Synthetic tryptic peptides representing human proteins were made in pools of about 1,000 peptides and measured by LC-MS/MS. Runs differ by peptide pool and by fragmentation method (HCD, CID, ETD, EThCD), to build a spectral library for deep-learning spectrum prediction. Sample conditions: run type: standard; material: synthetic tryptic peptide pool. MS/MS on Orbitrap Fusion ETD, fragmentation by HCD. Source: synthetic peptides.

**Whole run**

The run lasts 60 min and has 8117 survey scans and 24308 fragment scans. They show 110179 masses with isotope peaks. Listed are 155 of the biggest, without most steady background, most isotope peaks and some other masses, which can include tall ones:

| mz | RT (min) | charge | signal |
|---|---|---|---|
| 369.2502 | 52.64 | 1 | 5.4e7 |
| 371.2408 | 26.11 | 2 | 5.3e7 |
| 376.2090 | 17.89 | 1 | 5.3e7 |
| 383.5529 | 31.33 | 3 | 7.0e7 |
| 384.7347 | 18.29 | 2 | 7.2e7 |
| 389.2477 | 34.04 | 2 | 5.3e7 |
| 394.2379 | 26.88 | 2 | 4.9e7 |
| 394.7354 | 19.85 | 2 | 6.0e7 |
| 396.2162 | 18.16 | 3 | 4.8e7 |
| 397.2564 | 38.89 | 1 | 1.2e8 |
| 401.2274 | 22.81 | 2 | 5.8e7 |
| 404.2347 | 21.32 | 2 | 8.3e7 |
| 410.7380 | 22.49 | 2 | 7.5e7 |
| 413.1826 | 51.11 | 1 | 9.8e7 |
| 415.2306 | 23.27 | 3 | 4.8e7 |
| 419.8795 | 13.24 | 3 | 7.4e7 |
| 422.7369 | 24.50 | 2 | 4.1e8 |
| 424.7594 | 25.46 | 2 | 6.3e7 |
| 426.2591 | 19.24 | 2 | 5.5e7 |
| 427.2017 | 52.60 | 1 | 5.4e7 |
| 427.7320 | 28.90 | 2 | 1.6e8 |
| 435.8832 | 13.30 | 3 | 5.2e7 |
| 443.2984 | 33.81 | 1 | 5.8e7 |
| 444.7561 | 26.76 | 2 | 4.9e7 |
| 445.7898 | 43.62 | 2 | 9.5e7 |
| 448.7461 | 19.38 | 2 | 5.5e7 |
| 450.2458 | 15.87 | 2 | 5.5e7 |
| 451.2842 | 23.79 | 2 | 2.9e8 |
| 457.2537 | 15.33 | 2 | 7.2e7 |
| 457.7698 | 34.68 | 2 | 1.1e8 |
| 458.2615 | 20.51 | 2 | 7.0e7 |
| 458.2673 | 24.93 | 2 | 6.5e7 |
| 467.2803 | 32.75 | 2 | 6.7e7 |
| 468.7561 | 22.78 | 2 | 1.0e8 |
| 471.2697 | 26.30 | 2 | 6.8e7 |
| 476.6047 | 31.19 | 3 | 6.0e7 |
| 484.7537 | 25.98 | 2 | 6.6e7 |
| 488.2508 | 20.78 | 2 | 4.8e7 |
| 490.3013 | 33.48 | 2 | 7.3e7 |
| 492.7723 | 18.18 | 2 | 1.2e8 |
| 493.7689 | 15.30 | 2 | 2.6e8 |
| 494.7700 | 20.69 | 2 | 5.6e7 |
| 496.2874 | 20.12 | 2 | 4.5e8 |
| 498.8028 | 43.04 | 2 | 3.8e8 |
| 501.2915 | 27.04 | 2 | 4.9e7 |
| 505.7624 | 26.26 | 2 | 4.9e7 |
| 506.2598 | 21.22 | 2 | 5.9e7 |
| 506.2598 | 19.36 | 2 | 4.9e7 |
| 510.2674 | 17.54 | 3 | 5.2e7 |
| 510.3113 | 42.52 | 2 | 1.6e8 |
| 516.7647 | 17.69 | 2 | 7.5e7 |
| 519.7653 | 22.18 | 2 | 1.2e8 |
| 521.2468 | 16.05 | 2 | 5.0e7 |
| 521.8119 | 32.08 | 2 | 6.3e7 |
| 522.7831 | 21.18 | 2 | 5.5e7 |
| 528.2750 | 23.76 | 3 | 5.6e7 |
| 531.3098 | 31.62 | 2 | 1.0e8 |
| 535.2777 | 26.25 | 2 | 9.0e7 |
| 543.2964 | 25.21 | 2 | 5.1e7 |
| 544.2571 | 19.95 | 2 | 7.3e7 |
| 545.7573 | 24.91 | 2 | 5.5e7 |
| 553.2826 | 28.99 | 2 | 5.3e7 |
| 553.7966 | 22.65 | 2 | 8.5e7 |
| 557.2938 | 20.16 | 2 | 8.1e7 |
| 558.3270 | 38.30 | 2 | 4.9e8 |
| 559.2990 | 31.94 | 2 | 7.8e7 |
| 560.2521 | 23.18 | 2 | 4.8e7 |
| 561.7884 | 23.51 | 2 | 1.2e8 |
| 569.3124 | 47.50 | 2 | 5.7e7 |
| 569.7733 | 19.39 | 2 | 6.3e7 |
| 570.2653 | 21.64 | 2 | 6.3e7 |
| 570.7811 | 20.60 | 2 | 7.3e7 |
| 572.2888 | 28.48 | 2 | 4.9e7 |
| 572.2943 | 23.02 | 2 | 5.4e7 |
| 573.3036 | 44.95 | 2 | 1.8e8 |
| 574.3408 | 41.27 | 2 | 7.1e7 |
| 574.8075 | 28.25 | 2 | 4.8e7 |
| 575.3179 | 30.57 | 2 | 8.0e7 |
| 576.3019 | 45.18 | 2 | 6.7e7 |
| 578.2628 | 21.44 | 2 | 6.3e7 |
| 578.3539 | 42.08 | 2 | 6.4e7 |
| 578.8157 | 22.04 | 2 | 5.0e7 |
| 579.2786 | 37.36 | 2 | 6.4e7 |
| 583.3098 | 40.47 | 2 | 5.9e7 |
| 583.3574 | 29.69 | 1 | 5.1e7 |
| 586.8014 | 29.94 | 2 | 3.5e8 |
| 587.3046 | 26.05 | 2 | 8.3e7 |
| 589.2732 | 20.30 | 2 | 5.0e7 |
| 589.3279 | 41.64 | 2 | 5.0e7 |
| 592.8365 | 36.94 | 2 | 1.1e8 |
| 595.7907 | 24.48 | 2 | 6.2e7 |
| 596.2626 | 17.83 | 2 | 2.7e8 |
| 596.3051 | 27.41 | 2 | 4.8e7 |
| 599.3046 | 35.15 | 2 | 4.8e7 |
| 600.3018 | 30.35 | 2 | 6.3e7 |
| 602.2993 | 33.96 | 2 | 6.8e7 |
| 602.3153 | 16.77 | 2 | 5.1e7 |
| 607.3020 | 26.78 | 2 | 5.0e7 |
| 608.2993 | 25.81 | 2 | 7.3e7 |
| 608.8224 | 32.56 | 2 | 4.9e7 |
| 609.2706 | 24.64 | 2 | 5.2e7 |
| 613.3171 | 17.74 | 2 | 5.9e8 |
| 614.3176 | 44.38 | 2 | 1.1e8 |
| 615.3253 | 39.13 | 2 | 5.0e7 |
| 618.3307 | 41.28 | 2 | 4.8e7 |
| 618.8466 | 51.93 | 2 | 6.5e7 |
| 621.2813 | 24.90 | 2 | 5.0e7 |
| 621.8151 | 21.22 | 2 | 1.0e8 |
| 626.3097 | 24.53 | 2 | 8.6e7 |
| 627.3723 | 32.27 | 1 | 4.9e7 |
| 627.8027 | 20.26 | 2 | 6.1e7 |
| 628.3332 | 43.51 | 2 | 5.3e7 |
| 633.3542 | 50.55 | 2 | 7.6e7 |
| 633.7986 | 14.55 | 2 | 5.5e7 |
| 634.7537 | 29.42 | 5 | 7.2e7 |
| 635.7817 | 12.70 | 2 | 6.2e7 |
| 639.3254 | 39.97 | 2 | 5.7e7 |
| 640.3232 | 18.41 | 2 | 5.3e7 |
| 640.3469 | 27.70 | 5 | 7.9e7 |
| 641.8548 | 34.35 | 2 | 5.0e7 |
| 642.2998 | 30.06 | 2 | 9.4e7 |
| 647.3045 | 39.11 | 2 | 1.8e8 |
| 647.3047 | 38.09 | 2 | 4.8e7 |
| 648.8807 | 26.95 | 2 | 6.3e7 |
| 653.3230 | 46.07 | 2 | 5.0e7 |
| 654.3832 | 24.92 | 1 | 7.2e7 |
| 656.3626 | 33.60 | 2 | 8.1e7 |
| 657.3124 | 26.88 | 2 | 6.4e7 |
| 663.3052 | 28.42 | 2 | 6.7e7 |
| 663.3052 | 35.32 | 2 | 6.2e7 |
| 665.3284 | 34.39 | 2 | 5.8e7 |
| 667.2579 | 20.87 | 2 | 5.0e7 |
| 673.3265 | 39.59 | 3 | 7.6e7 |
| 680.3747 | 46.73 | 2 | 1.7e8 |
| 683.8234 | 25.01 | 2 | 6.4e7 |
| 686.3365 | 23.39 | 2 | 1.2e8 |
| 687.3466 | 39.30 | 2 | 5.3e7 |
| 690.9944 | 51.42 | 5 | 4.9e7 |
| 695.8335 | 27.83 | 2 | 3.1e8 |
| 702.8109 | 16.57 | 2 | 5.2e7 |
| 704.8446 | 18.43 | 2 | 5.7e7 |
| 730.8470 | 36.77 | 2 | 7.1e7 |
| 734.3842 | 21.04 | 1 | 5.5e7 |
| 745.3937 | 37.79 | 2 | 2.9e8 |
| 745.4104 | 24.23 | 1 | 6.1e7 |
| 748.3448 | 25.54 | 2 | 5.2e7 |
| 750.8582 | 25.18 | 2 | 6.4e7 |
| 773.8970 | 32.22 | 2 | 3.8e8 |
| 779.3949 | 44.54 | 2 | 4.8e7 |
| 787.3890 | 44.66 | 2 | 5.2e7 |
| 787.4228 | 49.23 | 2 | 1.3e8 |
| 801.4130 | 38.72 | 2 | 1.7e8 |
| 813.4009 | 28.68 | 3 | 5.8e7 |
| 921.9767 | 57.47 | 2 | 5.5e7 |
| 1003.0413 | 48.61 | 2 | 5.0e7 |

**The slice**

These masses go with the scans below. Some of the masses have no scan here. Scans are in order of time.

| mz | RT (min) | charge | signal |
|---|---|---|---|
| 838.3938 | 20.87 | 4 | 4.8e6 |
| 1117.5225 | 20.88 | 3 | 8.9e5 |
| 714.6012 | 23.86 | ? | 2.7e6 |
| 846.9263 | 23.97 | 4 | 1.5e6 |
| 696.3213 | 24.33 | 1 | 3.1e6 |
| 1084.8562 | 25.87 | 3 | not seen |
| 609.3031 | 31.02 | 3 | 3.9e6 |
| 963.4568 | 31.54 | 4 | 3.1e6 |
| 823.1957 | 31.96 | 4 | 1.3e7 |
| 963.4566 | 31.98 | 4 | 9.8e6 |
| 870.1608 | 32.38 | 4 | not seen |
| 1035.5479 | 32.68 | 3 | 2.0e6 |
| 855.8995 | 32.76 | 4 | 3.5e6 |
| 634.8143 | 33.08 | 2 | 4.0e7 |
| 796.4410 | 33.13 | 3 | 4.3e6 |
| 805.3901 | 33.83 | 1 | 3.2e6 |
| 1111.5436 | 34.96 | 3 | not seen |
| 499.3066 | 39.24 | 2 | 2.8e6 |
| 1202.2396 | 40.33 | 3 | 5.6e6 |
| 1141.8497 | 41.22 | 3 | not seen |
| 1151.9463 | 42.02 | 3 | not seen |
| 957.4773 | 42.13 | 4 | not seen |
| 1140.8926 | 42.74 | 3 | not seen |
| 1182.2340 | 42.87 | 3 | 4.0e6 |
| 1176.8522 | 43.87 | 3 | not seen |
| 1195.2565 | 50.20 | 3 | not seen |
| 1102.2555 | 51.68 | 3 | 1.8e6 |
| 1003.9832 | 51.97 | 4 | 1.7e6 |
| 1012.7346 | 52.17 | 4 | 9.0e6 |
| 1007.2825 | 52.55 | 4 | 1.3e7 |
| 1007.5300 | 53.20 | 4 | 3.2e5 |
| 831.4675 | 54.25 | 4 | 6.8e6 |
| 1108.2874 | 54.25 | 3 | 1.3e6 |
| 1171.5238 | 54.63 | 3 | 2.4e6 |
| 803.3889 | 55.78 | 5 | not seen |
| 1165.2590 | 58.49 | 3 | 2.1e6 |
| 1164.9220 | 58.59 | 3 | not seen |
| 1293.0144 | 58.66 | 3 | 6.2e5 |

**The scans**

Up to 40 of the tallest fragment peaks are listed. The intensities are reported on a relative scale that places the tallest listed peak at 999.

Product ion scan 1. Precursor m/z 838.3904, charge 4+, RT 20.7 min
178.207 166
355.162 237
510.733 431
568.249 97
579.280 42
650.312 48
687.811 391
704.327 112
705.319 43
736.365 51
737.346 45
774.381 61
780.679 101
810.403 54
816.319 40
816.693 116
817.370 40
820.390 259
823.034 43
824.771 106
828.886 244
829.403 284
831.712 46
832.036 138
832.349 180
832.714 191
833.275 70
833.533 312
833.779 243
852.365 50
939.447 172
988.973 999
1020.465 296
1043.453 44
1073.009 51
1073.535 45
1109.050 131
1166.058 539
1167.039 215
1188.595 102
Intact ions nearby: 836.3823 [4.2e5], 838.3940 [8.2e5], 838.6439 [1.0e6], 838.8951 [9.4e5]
Sequence: RAGSSASSPPSASSSPHPSAAVPAADPADSASGSSNK
Confidence in the match: probable
Peak assignments:
int. PAAD 355.162
y11++ 510.733
y12++ 568.249
y6 579.280
y7 650.312
y15++ 687.811
b8 704.327
b8 isotope 705.319
y8 737.346
y9 852.365
b21++ 939.447
b22++ 988.973
y11 1020.465
b24++ 1073.009
b26++ 1166.058

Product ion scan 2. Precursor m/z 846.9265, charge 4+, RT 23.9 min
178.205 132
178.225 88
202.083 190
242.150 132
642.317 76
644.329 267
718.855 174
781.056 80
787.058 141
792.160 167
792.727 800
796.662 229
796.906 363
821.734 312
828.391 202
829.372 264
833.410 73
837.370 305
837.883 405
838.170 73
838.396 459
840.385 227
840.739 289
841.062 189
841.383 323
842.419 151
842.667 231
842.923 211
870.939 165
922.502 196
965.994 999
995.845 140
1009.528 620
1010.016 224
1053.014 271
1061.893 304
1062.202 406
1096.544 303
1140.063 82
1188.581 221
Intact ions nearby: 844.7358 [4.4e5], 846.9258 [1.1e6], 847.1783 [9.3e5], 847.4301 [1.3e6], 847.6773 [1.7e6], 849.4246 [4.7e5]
Sequence: SNPTPKPTVSPSSSSPNALVAQGSHSSTNSPVHK
Confidence in the match: probable
Peak assignments:
b2 202.083
y19+++ 644.329
y14++ 718.855
y24+++ 792.727
y32++++ 796.662
y32++++ isotope 796.906
y25+++ 821.734
b17++ 833.410
p-H2O++++ 842.419
p-NH3++++ 842.667
p-NH3++++ isotope 842.923
b9 922.502
y19++ 965.994
y30+++ 995.845
b10 1009.528
y21++ 1053.014
y32+++ 1061.893
y22++ 1096.544
y23++ 1140.063
y24++ 1188.581

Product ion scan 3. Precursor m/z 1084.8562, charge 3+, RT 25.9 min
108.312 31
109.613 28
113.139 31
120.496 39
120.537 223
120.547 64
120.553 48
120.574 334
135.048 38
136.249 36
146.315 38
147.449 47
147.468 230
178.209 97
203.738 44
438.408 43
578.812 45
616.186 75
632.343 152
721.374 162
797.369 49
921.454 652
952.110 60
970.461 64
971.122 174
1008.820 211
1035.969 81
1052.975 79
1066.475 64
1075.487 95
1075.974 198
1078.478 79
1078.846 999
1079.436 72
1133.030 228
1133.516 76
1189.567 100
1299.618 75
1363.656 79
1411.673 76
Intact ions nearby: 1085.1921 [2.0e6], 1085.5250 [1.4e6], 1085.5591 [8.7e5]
Sequence: EVLGQQGYIGHGGDPSSEPTSPASTPSTRSPR
Confidence in the match: probable
Peak assignments:
y11++ 578.812
y14++ 721.374
y18++ 921.454
y29+++ 971.122
y30+++ 1008.820
p-H2O+++ 1078.846
b23++ 1133.030
b23++ isotope 1133.516
y24++ 1189.567
y26++ 1299.618
y27++ 1363.656
b14 1411.673

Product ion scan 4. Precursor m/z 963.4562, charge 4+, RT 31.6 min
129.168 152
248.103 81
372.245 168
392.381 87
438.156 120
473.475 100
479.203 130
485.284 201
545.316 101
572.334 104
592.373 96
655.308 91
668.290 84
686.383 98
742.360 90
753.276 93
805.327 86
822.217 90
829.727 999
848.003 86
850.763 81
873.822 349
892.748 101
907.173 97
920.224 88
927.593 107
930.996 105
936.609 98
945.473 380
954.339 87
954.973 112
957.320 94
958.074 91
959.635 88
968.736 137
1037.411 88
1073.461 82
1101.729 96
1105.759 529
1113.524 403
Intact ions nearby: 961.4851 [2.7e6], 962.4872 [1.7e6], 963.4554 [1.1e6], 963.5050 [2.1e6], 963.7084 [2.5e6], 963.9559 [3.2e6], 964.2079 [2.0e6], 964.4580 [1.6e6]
Sequence: SC(cam)DSSPPQDASTPGPSSASHLC(cam)QLAAKPAPSTDSVALR
Confidence in the match: possible
Peak assignments:
y9 945.473
b9-NH3 957.320

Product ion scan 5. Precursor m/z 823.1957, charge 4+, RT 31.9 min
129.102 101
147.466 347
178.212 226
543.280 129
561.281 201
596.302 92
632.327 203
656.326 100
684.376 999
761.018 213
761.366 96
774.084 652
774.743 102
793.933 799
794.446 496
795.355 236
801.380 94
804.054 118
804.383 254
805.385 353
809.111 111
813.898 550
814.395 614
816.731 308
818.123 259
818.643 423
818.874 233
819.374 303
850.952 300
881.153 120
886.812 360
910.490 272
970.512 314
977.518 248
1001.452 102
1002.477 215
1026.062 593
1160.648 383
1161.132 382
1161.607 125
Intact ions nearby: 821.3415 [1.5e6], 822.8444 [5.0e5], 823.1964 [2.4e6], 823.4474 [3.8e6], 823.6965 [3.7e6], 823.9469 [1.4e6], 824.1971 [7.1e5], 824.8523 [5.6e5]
Sequence: STATTVAPAGIPATPGPVNPPPPEVSNPSKPGRK
Confidence in the match: possible
Peak assignments:
y1-H2O 129.102
b6-H2O 543.280
b6 561.281
b7 632.327
y20+++ 684.376
y23+++ 774.084
y15++ 793.933
y15++ isotope 794.446
y16++ 850.952
y27+++ 886.812
y28+++ 910.490
b11 970.512
y19++ 977.518
y20++ 1026.062
y23++ 1160.648
y23++ isotope 1161.132

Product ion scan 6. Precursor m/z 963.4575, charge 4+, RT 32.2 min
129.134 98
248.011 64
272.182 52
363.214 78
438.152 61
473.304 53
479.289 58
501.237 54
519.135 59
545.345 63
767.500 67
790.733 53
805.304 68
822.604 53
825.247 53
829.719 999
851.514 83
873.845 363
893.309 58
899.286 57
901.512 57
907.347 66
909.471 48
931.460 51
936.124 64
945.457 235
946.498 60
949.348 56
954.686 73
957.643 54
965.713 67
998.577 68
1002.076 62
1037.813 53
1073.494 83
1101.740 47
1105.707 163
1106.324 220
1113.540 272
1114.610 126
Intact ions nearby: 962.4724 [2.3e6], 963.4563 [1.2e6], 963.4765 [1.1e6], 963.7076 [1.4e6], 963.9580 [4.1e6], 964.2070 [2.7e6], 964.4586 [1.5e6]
Sequence: SC(cam)DSSPPQDASTPGPSSASHLC(cam)QLAAKPAPSTDSVALR
Confidence in the match: possible
Peak assignments:
b5-H2O 519.135
y5 545.345
y28+++ 936.124

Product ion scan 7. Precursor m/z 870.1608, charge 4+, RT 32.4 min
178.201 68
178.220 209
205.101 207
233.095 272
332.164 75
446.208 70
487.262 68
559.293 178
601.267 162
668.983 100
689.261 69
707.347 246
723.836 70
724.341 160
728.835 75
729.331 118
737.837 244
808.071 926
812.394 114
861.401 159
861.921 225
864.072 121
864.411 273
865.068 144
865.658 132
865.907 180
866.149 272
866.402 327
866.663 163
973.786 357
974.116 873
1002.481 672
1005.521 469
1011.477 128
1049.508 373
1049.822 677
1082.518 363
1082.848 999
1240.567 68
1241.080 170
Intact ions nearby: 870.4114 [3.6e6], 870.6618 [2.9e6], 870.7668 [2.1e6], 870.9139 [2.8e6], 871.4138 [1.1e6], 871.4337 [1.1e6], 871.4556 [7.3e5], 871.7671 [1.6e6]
Sequence: TMVNISDQTM(ox)HSIPTSPSHGSIAAYQGYSPQR
Confidence in the match: probable
Peak assignments:
a2 205.101
b2 233.095
b3 332.164
b4 446.208
y4 487.262
b5 559.293
y6 707.347
b13-H2O++ 728.835
b13-H2O++ isotope 729.331
b13++ 737.837
p-H2O++++ 865.658
p-NH3++++ 865.907
p-NH3++++ isotope 866.149
p-NH3++++ 2nd isotope 866.402
p-NH3++++ 3rd isotope 866.663
y27+++ 973.786
y27+++ isotope 974.116
y19++ 1002.481
y28+++ 1011.477
y30+++ 1082.518
y30+++ isotope 1082.848

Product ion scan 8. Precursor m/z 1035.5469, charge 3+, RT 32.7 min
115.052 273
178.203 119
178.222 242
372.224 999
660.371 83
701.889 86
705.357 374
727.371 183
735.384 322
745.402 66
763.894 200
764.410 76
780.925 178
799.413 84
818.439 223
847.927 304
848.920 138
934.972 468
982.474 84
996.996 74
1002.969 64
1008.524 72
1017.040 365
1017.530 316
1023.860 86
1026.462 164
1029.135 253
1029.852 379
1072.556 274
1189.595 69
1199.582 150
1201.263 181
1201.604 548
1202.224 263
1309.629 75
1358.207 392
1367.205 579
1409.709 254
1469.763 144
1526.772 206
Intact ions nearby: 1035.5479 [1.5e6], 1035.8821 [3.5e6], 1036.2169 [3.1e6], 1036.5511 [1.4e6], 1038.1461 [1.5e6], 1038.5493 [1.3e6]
Sequence: IGSPPKTPVSNVAATSAGPSNVGTELNSVPQK
Confidence in the match: possible
Peak assignments:
y3 372.224
b14++ 660.371
b15-H2O++ 701.889
y14++ 735.384
b16-H2O++ 745.402
y15++ 763.894
b17-H2O++ 780.925
y16++ 799.413
b18++ 818.439
b22-NH3++ 1008.524
b22++ 1017.040
b22++ isotope 1017.530
y10 1072.556
b29-H2O++ 1358.207
b29++ 1367.205
y14 1469.763
y15 1526.772

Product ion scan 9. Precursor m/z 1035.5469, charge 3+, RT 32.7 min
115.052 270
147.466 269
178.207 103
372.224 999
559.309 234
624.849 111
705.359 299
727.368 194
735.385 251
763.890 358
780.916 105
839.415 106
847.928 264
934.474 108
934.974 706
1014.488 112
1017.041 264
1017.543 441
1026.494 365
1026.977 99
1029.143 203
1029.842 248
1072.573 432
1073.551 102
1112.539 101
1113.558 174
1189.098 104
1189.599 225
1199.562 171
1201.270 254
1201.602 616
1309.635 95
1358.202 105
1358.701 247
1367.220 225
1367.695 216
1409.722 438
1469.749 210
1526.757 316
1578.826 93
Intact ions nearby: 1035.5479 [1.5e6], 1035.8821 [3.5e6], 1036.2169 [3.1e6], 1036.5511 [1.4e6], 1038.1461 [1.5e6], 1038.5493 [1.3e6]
Sequence: IGSPPKTPVSNVAATSAGPSNVGTELNSVPQK
Confidence in the match: possible
Peak assignments:
y3 372.224
b13++ 624.849
y14++ 735.385
y15++ 763.890
b17-H2O++ 780.916
b22++ 1017.041
b22++ isotope 1017.543
p-NH3+++ 1029.842
y10 1072.573
b29-H2O++ 1358.202
b29-NH3++ 1358.701
b29++ 1367.220
y14 1469.749
y15 1526.757
b17 1578.826

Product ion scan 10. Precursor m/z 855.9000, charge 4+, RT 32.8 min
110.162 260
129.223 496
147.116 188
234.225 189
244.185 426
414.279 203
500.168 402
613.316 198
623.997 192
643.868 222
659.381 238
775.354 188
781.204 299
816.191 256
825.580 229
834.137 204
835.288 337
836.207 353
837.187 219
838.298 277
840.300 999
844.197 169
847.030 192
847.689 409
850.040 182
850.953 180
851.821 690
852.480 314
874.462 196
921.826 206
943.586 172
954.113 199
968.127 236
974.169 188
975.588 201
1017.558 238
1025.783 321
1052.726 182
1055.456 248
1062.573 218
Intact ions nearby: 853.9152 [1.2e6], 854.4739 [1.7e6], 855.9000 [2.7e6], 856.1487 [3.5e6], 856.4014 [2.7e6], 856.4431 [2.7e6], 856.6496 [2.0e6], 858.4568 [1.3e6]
Sequence: KEDEGVYQC(cam)HAANM(ox)VGEAESHSTVTVLDLSK
Confidence in the match: possible
Peak assignments:
y1 147.116
y12++ 643.868
y9 975.588
y10 1062.573

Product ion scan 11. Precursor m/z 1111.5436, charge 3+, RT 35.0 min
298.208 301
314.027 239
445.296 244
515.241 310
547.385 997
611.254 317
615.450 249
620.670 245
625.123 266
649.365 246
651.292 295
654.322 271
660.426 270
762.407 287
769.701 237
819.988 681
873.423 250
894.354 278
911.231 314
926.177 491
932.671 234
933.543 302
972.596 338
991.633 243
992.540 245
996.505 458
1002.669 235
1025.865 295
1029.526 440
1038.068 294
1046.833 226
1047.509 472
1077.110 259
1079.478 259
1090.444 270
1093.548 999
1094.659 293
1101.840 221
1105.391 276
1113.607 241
Sequence: AERPGPPGGAVSATAYPDTPAEFPPHLQAGAM(ox)R
Confidence in the match: possible
Peak assignments:
b8 762.407
b10-NH3 873.423
y9 996.505
y10 1093.548

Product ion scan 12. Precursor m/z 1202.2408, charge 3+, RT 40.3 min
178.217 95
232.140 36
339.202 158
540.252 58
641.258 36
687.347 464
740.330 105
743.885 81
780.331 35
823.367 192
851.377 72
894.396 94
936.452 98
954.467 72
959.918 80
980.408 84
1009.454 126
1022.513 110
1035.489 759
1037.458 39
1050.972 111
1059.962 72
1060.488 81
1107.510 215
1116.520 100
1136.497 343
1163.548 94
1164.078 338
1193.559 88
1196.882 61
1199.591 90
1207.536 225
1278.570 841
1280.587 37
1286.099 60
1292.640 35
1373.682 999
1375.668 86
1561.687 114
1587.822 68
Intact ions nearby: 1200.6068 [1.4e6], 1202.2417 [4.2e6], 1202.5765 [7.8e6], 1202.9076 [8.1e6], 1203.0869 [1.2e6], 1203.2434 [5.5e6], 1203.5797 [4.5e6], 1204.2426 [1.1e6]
Sequence: HQQEQEAEGVAAPADPEMVTLPLQPSSTM(ox)GQVGR
Confidence in the match: confident
Peak assignments:
y2 232.140
int. PLQ 339.202
int. PADPEM 641.258
y13++ 687.347
y14++ 743.885
b6 780.331
b17++ 894.396
b18++ 959.918
b8 980.408
b19++ 1009.454
y19++ 1022.513
y10 1035.489
b20-H2O++ 1050.972
b20++ 1059.962
b21-H2O++ 1107.510
b21++ 1116.520
b10 1136.497
y11 1163.548
y22++ 1164.078
y23++ 1199.591
b11 1207.536
b12 1278.570
y13 1373.682
b15 1561.687
y15 1587.822

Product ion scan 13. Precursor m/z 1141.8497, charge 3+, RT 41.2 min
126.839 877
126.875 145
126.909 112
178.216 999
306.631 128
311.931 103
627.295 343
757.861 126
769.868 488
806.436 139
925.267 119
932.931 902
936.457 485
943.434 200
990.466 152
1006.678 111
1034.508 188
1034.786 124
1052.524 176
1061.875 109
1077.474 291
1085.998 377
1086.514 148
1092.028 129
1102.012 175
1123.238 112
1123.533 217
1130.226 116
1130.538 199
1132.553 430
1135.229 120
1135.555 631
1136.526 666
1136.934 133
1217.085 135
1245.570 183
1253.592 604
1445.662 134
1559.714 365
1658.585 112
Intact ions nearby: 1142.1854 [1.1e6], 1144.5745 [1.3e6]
Sequence: TVNPSHDTFM(ox)VSLNPGGDPSTPGYPSVDESFR
Confidence in the match: possible
Peak assignments:
y11++ 627.295
y14++ 769.868
y18++ 932.931
y8 936.457
b18++ 943.434
b21-NH3++ 1077.474
b21++ 1085.998
b21++ isotope 1086.514
y22-H2O++ 1130.538
b11 1245.570
y11 1253.592
b14 1559.714

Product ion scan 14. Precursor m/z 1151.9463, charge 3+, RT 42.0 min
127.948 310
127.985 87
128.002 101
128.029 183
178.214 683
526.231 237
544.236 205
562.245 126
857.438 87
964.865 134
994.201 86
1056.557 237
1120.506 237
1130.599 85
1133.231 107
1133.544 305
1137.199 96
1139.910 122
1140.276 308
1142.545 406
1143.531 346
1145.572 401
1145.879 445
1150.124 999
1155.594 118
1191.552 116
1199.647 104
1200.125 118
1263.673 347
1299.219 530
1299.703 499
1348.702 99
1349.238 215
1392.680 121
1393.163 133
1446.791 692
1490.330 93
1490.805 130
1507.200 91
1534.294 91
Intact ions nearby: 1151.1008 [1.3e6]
Sequence: GGATTSSPVVAQVPAAFYM(ox)QSVHLPGKPQTLAVK
Confidence in the match: possible
Peak assignments:
b7-H2O 544.236
b7 562.245
b10 857.438
b12 1056.557
p-CH4SO+++ 1130.599
b23-NH3++ 1143.531
y21++ 1150.124
b13 1155.594
y22++ 1199.647
y23++ 1263.673
y24++ 1299.219
y24++ isotope 1299.703
y25++ 1348.702
y27++ 1446.791
y28++ 1490.330

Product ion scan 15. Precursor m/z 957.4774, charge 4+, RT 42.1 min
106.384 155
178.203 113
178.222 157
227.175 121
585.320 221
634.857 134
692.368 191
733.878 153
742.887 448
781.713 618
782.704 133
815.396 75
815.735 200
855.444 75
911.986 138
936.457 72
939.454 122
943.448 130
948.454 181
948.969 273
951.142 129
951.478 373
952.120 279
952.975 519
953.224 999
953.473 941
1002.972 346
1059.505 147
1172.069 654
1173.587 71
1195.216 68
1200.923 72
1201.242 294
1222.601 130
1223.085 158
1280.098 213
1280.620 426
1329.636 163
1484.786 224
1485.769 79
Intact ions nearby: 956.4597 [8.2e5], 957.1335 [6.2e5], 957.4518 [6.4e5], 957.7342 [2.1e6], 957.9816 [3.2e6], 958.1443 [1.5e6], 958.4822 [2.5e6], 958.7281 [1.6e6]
Sequence: LLSGVREGQTQVDTPQIGDM(ox)AYWSHPIDLHFATK
Confidence in the match: possible
Peak assignments:
b2 227.175
b11++ 585.320
b12++ 634.857
b13++ 692.368
b14-H2O++ 733.878
b14++ 742.887
y20+++ 781.713
y21+++ 815.396
y21+++ isotope 815.735
b16++ 855.444
b17++ 911.986
p-H2O++++ 952.975
p-NH3++++ 953.224
p-NH3++++ isotope 953.473
y17++ 1002.972
y18++ 1059.505
y20++ 1172.069
y32+++ 1200.923
y32+++ isotope 1201.242
y21++ 1222.601
y21++ isotope 1223.085
y22++ 1280.098
y22++ isotope 1280.620
y23++ 1329.636
b14 1484.786
b14 isotope 1485.769

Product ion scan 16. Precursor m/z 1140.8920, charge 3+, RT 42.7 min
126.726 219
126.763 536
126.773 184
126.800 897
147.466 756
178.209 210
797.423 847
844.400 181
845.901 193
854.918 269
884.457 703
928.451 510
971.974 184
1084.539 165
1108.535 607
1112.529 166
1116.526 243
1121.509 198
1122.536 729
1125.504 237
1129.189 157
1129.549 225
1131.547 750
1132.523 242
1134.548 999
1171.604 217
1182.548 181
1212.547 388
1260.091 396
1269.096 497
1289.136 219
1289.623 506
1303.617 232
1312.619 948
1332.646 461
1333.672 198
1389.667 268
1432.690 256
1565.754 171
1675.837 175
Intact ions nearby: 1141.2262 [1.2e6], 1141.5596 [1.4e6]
Sequence: NSFAHSLSPTLEHSSLFSGSYSSLSPNPLNSR
Confidence in the match: probable
Peak assignments:
y7 797.423
b8 844.400
b16-H2O++ 845.901
b16++ 854.918
y8 884.457
b17++ 928.451
b18++ 971.974
b21-H2O++ 1116.526
b21++ 1125.504
y11 1171.604
b23++ 1212.547
b24-H2O++ 1260.091
b24++ 1269.096
y24++ 1289.136
y24++ isotope 1289.623
b25-H2O++ 1303.617
b25++ 1312.619
y25++ 1332.646
y27++ 1432.690
y15 1565.754

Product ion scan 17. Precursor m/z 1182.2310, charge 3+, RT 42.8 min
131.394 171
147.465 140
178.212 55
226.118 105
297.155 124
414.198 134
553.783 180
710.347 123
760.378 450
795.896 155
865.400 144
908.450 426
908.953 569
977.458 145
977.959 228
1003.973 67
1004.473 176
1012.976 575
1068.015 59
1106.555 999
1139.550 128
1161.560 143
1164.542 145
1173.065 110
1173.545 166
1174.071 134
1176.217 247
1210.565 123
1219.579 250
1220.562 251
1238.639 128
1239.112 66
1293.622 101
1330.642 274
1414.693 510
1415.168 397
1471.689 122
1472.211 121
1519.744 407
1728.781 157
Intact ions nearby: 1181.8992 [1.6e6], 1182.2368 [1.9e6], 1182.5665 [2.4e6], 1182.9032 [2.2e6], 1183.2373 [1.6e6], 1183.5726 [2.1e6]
Sequence: LGSHPLLFSGEVDC(cam)TDPQAPSTQPPTC(cam)YVELK picked at isotope +1
Confidence in the match: possible
Peak assignments:
int. PQ 226.118
int. PQA 297.155
int. PSTQ 414.198
y9++ 553.783
y13++ 760.378
y14++ 795.896
y16++ 908.450
y16++ isotope 908.953
b18++ 977.458
b18++ isotope 977.959
b19-H2O++ 1003.973
b19-NH3++ 1004.473
b19++ 1012.976
y9 1106.555
p-NH3+++ 1176.217
b23-H2O++ 1210.565
b23++ 1219.579
y13 1519.744
b16 1728.781

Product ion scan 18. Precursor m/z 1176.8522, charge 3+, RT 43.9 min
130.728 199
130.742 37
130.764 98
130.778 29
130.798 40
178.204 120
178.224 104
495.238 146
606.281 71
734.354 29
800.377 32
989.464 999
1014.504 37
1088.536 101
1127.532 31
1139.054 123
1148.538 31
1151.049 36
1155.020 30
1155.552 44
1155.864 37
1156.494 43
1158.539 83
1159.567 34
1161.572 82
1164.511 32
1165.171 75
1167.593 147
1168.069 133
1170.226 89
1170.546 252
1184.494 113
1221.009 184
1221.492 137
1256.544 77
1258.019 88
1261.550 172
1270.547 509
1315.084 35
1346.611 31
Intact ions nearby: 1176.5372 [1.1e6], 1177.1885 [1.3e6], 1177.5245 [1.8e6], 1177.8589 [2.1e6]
Sequence: DEKENLATLFGDM(ox)EDLTDEEEVPASQSTENR
Confidence in the match: probable
Peak assignments:
y9++ 495.238
y5 606.281
y6 734.354
b7 800.377
y9 989.464
b9 1014.504
y10 1088.536
b20++ 1156.494
b10 1161.572
y21++ 1184.494
b21++ 1221.009
b21++ isotope 1221.492
y22++ 1258.019
b22-H2O++ 1261.550
b22++ 1270.547
y12 1346.611

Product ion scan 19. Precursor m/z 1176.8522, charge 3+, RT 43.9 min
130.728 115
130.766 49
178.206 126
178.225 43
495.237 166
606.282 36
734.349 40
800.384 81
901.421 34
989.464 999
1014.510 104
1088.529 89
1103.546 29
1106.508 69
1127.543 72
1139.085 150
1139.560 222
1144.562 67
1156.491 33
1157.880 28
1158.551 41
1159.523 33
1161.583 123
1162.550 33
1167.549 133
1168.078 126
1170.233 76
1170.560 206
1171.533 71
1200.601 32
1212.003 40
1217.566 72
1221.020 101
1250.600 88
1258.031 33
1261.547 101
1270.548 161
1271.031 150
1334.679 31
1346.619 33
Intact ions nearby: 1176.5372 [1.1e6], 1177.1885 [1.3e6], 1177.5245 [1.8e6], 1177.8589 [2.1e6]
Same precursor as scan 18 and at about the same time. Recurring here: that scan's b22++, y5, y6, y9, y9++, y10, y12 and y22++.
Sequence: DEKENLATLFGDM(ox)EDLTDEEEVPASQSTENR
Confidence in the match: probable
Peak assignments:
y9++ 495.237
y5 606.282
y6 734.349
b7 800.384
b8 901.421
y9 989.464
b9 1014.510
y10 1088.529
b10-NH3 1144.562
b20++ 1156.491
b10 1161.583
b11-H2O 1200.601
b21-H2O++ 1212.003
y11 1217.566
b21++ 1221.020
y22++ 1258.031
b22-H2O++ 1261.547
b22++ 1270.548
b22++ isotope 1271.031
y12 1346.619

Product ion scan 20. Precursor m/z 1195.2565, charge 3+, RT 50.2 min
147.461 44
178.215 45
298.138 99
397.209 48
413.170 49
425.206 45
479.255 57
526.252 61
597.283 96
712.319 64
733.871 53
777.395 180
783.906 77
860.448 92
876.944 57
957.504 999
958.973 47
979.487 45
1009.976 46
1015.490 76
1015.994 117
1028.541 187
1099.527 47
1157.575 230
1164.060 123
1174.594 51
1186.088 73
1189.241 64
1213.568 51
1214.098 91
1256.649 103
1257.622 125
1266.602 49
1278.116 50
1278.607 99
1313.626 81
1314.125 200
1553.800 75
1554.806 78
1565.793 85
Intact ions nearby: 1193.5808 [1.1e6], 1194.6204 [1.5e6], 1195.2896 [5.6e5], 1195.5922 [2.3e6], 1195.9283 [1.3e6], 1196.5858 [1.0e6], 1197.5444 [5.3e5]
Sequence: ISVDDALQHPYINVWYDPAEVEAPPPQIYDK picked at isotope +1
Confidence in the match: probable
Peak assignments:
int. PAE 298.138
b4-H2O 397.209
int. DPAE 413.170
y3 425.206
y8++ 479.255
int. PAEVE 526.252
int. PAEVEA 597.283
b13++ 733.871
y14++ 777.395
y7 860.448
y8 957.504
b9 979.487
b17++ 1015.490
b17++ isotope 1015.994
y9 1028.541
b19++ 1099.527
y10 1157.575
b20++ 1164.060
p-NH3+++ 1189.241
b21++ 1213.568
y11 1256.649
b22++ 1278.116
b22++ isotope 1278.607
b23++ 1313.626
b23++ isotope 1314.125
y14 1553.800
y14 isotope 1554.806
b14 1565.793

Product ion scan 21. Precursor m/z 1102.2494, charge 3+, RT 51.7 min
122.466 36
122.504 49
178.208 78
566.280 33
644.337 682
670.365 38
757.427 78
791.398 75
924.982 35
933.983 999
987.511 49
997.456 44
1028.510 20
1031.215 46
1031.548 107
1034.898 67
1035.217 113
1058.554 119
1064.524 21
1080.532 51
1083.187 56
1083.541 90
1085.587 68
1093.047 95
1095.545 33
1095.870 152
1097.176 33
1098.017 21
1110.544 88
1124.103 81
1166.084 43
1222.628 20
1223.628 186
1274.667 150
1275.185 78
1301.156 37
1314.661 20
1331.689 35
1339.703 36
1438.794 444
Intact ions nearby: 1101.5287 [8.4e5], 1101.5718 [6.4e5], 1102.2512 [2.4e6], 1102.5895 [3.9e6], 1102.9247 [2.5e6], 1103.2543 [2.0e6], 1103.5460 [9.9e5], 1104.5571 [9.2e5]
Sequence: EEPPLPQPVAPALVPPAGGDSTVSQLIPGSEVR
Confidence in the match: probable
Peak assignments:
b5 566.280
y6 644.337
y7 757.427
b7 791.398
y19-H2O++ 924.982
y19++ 933.983
b9 987.511
y21-NH3++ 1031.548
b10 1058.554
y10 1085.587
y23++ 1124.103
b13 1339.703
b14 1438.794

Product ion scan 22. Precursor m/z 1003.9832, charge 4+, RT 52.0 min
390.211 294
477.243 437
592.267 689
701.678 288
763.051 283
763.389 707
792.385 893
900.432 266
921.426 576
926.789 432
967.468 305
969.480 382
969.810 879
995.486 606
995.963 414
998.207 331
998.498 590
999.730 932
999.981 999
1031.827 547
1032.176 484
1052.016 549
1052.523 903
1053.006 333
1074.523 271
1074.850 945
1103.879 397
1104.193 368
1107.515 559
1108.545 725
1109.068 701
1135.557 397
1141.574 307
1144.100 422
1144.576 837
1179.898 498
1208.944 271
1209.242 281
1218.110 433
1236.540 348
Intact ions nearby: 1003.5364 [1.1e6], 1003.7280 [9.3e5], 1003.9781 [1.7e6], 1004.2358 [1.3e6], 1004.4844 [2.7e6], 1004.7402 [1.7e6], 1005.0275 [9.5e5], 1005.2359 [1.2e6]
Sequence: AHKYVGLQYHGSVTFEDVAIAFSQQEWESLDSSQR
Confidence in the match: probable
Peak assignments:
y3 390.211
y4 477.243
y5 592.267
b19+++ 701.678
b21+++ 763.051
b21+++ isotope 763.389
y7 792.385
b16-H2O++ 900.432
y8 921.426
b26+++ 969.480
b26+++ isotope 969.810
p-NH3++++ 999.730
p-NH3++++ isotope 999.981
b19++ 1052.016
b19++ isotope 1052.523
b28+++ 1074.523
b28+++ isotope 1074.850
y9 1107.515
b20++ 1108.545
b21-NH3++ 1135.557
b21++ 1144.100
y10 1236.540

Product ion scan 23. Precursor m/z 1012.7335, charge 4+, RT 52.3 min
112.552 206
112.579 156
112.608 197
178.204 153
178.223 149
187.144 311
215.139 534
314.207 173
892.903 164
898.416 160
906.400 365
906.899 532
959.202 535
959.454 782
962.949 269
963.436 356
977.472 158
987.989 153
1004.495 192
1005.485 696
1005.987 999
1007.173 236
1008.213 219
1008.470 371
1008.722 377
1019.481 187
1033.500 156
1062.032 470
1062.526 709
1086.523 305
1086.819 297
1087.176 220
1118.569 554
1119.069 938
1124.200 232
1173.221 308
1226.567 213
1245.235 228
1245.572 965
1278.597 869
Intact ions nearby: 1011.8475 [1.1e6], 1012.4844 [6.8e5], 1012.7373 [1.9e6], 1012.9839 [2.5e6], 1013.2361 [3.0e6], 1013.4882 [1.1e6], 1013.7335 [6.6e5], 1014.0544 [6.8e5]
Sequence: TLVGC(cam)FLC(cam)TDRDC(cam)NVILGSAQEFLKPSDSFSAGEPR picked at isotope +1
Confidence in the match: possible
Runners-up: TLVGC(cam)FLC(cam)TDRDC(cam)NVILGSAQ(deam)EFLKPSDSFSAGEPR (unlikely)
Peak assignments (top candidate):
a2 187.144
b2 215.139
b3 314.207
b15++ 906.400
b15++ isotope 906.899
b16++ 962.949
b16++ isotope 963.436
y19++ 1005.485
y19++ isotope 1005.987
p-NH3++++ 1008.213
p-NH3++++ isotope 1008.470
p-NH3++++ 2nd isotope 1008.722
b17++ 1019.481
y20++ 1062.032
y20++ isotope 1062.526
y21++ 1118.569
y21++ isotope 1119.069
y33+++ 1245.235
y33+++ isotope 1245.572

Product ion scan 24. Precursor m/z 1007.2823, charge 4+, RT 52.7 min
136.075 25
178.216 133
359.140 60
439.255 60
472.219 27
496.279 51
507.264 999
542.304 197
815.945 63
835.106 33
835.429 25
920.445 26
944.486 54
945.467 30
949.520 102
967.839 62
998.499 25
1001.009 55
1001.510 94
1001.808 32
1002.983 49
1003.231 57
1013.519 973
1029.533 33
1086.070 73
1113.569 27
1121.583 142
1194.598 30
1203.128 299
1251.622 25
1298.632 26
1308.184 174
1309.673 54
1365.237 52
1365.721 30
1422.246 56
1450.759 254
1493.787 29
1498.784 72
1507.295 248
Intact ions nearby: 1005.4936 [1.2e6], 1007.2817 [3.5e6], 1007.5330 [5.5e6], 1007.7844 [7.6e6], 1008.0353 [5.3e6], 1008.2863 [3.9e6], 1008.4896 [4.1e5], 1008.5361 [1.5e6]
Sequence: KPLRYEASTNELINEELGIAYPIIDGIPNM(ox)IPQAAR
Confidence in the match: probable
Peak assignments:
Imm-Y 136.075
int. PNM(ox) 359.140
int. PIID 439.255
int. IPNM(ox) 472.219
int. PIIDG 496.279
y9++ 507.264
y5 542.304
b16++ 944.486
y9-CH4SO 949.520
b17++ 1001.009
b17++ isotope 1001.510
y9 1013.519
b18++ 1029.533
b19++ 1086.070
b20++ 1121.583
b32+++ 1194.598
b21++ 1203.128
b22++ 1251.622
y12 1298.632
b23++ 1308.184
b25++ 1422.246
b26++ 1450.759
b13-NH3 1498.784
b27++ 1507.295

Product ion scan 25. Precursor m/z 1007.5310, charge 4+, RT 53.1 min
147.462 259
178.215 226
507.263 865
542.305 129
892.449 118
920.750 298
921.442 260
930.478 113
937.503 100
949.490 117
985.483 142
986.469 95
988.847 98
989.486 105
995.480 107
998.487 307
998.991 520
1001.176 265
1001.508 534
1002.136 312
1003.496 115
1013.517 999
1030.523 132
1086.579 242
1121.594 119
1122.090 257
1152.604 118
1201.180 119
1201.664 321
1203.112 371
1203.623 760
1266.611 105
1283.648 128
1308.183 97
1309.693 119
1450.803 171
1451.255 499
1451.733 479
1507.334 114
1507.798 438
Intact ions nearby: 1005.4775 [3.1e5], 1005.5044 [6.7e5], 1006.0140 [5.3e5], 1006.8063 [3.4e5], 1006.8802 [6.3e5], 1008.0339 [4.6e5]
Sequence: KPLRYEASTNELIN(deam)EELGIAYPIIDGIPNM(ox)IPQAAR
Confidence in the match: unlikely
Runners-up: KPLRYEASTN(deam)ELINEELGIAYPIIDGIPNM(ox)IPQAAR (unlikely)
Peak assignments (top candidate):
y9++ 507.263
y5 542.305
b17++ 1001.508
y9 1013.517
b19++ 1086.579
b20++ 1122.090
b21++ 1203.623
b26++ 1451.255
b26++ isotope 1451.733
b27++ 1507.798

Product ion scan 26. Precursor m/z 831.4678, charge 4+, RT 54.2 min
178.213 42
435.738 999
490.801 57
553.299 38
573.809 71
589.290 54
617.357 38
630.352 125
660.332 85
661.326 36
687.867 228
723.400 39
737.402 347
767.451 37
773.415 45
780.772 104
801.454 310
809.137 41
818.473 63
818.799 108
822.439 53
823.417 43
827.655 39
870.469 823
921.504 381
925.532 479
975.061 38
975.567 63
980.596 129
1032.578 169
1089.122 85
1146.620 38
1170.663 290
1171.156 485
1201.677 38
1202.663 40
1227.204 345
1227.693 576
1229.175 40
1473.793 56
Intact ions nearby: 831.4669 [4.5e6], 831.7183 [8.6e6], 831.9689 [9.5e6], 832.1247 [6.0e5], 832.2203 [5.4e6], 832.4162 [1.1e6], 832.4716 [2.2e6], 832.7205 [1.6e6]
Sequence: KPIQEPEVPQIDVPNLKPIFGIPLADAVER
Confidence in the match: probable
Peak assignments:
y8++ 435.738
int. PQIDV 553.299
b10++ 573.809
y5 589.290
y17+++ 617.357
b11++ 630.352
y6 660.332
y6 isotope 661.326
b12++ 687.867
b13++ 737.402
y7 773.415
b21+++ 780.772
y22+++ 801.454
b22+++ 818.473
b22+++ isotope 818.799
b7 822.439
y8 870.469
b8 921.504
y17++ 925.532
y18++ 975.061
y18++ isotope 975.567
y19++ 1032.578
y20++ 1089.122
b10 1146.620
b21++ 1170.663
b21++ isotope 1171.156
y22++ 1201.677
b22++ 1227.204
b22++ isotope 1227.693
b13 1473.793

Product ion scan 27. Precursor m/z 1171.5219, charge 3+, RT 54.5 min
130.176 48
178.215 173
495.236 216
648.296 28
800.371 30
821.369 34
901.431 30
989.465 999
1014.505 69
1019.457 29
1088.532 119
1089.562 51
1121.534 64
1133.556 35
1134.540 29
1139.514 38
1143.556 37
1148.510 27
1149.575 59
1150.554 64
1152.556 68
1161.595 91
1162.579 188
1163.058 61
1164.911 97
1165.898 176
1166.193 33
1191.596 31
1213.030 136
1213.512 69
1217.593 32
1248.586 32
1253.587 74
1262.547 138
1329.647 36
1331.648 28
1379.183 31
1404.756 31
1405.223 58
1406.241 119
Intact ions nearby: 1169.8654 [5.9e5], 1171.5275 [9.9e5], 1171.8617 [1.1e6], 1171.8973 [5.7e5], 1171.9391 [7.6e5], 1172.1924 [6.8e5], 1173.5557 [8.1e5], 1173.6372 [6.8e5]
Compared with scan 18, this peptide measures about 15.99 Da lighter. Recurring here: scan 18's b7, b9, b10, y9, y9++ and y10. Moved by the same mass, divided by the ion's charge: that scan's b20++ to 1148.510, b21++ to 1213.030, b22++ to 1262.547.
Sequence: DEKENLATLFGDMEDLTDEEEVPASQSTENR
Confidence in the match: probable
Peak assignments:
y9++ 495.236
b7 800.371
y7 821.369
b8 901.431
y9 989.465
b9 1014.505
b18++ 1019.457
y10 1088.532
b20-H2O++ 1139.514
b10-H2O 1143.556
b20++ 1148.510
b10 1161.595
b21++ 1213.030
b21++ isotope 1213.512
y11 1217.593
b22-H2O++ 1253.587
b22++ 1262.547

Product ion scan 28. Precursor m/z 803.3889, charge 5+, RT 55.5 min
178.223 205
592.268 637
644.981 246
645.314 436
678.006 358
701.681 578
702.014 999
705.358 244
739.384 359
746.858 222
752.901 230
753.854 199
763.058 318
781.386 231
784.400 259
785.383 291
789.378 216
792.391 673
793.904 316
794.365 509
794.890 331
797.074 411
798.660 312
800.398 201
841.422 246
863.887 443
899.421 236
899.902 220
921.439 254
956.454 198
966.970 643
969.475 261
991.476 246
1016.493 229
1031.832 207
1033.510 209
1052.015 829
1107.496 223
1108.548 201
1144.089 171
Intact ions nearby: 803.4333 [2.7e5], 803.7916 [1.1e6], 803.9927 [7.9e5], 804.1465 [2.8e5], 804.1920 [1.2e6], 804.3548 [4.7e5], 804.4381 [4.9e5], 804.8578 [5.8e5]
Same neutral mass as scan 22, in a different charge state, but 3 min later. The peaks in common include scan 22's b20++, b21++, b21+++, b26+++, y5, y7, y8 and y9.
Sequence: AHKYVGLQYHGSVTFEDVAIAFSQQEWESLDSSQR
Confidence in the match: probable
Peak assignments:
y5 592.268
b17+++ 644.981
b17+++ isotope 645.314
b18+++ 678.006
b19+++ 701.681
b19+++ isotope 702.014
y6 705.358
b20+++ 739.384
y12++ 746.858
b21+++ 763.058
y7 792.391
y14++ 863.887
y15++ 899.421
y8 921.439
b17++ 966.970
b26+++ 969.475
y17++ 991.476
b18++ 1016.493
b19++ 1052.015
y9 1107.496
b20++ 1108.548
b21++ 1144.089

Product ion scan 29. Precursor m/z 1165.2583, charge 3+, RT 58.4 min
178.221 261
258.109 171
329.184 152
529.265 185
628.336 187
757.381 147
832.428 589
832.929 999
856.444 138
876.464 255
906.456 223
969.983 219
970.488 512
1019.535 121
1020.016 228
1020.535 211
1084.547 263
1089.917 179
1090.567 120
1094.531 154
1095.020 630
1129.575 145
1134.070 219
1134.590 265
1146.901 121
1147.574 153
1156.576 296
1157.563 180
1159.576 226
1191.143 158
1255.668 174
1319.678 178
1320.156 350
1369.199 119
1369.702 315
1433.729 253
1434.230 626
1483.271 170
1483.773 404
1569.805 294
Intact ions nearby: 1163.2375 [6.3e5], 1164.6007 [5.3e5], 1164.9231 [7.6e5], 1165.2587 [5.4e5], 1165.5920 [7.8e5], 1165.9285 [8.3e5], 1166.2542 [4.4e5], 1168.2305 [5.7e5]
Sequence: not identified

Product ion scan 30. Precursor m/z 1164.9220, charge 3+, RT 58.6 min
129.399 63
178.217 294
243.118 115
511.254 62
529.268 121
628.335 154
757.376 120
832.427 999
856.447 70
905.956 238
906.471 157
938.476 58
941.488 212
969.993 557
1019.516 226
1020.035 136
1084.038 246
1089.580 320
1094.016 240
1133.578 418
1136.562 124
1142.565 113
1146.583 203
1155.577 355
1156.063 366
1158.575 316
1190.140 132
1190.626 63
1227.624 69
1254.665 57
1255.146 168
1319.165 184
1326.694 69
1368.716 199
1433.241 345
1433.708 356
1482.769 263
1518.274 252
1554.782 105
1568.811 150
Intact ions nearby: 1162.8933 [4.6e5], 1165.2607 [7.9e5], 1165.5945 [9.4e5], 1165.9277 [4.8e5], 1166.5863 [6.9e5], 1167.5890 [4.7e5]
Sequence: AADVTAVEVEEIVEVGAFPPEDIHVPNIYVDR
Confidence in the match: probable
Peak assignments:
b6-H2O 511.254
b6 529.268
b7 628.335
b8 757.376
y14++ 832.427
b9 856.447
y15++ 905.956
y15++ isotope 906.471
y16++ 941.488
y17++ 969.993
y18++ 1019.516
y18++ isotope 1020.035
y19++ 1084.038
y20++ 1133.578
y21++ 1190.140
y21++ isotope 1190.626
b12 1227.624
y22++ 1254.665
y23++ 1319.165
b13 1326.694
y24++ 1368.716
y25++ 1433.241
y26++ 1482.769
y27++ 1518.274
b15 1554.782
y28++ 1568.811

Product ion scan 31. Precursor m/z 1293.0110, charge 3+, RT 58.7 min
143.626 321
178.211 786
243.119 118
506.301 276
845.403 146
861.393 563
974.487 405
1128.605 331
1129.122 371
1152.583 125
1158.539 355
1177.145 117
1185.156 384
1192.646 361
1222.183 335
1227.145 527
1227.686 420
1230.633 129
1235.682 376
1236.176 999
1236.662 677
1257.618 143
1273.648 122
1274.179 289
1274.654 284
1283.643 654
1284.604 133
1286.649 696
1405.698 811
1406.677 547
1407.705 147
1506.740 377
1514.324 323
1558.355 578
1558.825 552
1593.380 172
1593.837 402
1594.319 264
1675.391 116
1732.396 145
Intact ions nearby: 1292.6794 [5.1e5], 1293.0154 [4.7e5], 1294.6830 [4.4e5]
Sequence: QNLKLVLQRALQDTPEVDEGGGWLPQETLELSGSR
Confidence in the match: possible
Peak assignments:
y8-NH3 845.403
y9-NH3 974.487
b23++ 1274.654
b28++ 1558.825

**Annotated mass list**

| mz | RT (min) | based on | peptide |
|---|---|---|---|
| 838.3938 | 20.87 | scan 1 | RAGSSASSPPSASSSPHPSAAVPAADPADSASGSSNK |
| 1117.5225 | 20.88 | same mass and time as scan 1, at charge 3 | RAGSSASSPPSASSSPHPSAAVPAADPADSASGSSNK |
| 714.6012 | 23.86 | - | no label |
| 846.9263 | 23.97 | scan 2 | SNPTPKPTVSPSSSSPNALVAQGSHSSTNSPVHK |
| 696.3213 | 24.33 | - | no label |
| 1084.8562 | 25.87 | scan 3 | EVLGQQGYIGHGGDPSSEPTSPASTPSTRSPR |
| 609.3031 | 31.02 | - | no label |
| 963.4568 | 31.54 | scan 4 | SC(cam)DSSPPQDASTPGPSSASHLC(cam)QLAAKPAPSTDSVALR (uncertain) |
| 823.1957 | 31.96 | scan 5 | STATTVAPAGIPATPGPVNPPPPEVSNPSKPGRK (uncertain) |
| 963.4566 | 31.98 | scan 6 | SC(cam)DSSPPQDASTPGPSSASHLC(cam)QLAAKPAPSTDSVALR (uncertain) |
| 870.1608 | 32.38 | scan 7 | TMVNISDQTM(ox)HSIPTSPSHGSIAAYQGYSPQR |
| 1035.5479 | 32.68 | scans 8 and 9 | IGSPPKTPVSNVAATSAGPSNVGTELNSVPQK (uncertain) |
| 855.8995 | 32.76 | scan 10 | KEDEGVYQC(cam)HAANM(ox)VGEAESHSTVTVLDLSK (uncertain) |
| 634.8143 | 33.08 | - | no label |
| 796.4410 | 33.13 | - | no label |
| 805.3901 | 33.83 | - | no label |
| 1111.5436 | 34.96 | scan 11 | AERPGPPGGAVSATAYPDTPAEFPPHLQAGAM(ox)R (uncertain) |
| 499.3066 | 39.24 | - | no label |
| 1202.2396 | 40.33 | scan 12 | HQQEQEAEGVAAPADPEMVTLPLQPSSTM(ox)GQVGR |
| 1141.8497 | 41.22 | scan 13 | TVNPSHDTFM(ox)VSLNPGGDPSTPGYPSVDESFR (uncertain) |
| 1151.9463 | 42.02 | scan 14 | GGATTSSPVVAQVPAAFYM(ox)QSVHLPGKPQTLAVK (uncertain) |
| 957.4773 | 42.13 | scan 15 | LLSGVREGQTQVDTPQIGDM(ox)AYWSHPIDLHFATK (uncertain) |
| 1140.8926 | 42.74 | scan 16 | NSFAHSLSPTLEHSSLFSGSYSSLSPNPLNSR |
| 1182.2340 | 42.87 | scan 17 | LGSHPLLFSGEVDC(cam)TDPQAPSTQPPTC(cam)YVELK picked at isotope +1 (uncertain) |
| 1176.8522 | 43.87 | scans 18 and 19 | DEKENLATLFGDM(ox)EDLTDEEEVPASQSTENR |
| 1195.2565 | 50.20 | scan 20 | ISVDDALQHPYINVWYDPAEVEAPPPQIYDK picked at isotope +1 |
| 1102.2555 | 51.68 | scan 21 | EEPPLPQPVAPALVPPAGGDSTVSQLIPGSEVR |
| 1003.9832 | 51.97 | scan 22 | AHKYVGLQYHGSVTFEDVAIAFSQQEWESLDSSQR |
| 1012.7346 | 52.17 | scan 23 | TLVGC(cam)FLC(cam)TDRDC(cam)NVILGSAQEFLKPSDSFSAGEPR picked at isotope +1 (only a guess) |
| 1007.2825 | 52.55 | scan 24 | KPLRYEASTNELINEELGIAYPIIDGIPNM(ox)IPQAAR |
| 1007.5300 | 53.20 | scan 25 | KPLRYEASTNELIN(deam)EELGIAYPIIDGIPNM(ox)IPQAAR (only a guess) |
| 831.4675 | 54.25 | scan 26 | KPIQEPEVPQIDVPNLKPIFGIPLADAVER |
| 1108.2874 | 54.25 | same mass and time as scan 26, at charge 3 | KPIQEPEVPQIDVPNLKPIFGIPLADAVER |
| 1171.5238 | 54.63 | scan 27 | DEKENLATLFGDMEDLTDEEEVPASQSTENR |
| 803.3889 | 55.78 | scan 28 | AHKYVGLQYHGSVTFEDVAIAFSQQEWESLDSSQR |
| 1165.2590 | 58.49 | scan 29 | no label |
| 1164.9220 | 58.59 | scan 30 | AADVTAVEVEEIVEVGAFPPEDIHVPNIYVDR |
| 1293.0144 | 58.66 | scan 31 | QNLKLVLQRALQDTPEVDEGGGWLPQETLELSGSR (uncertain) |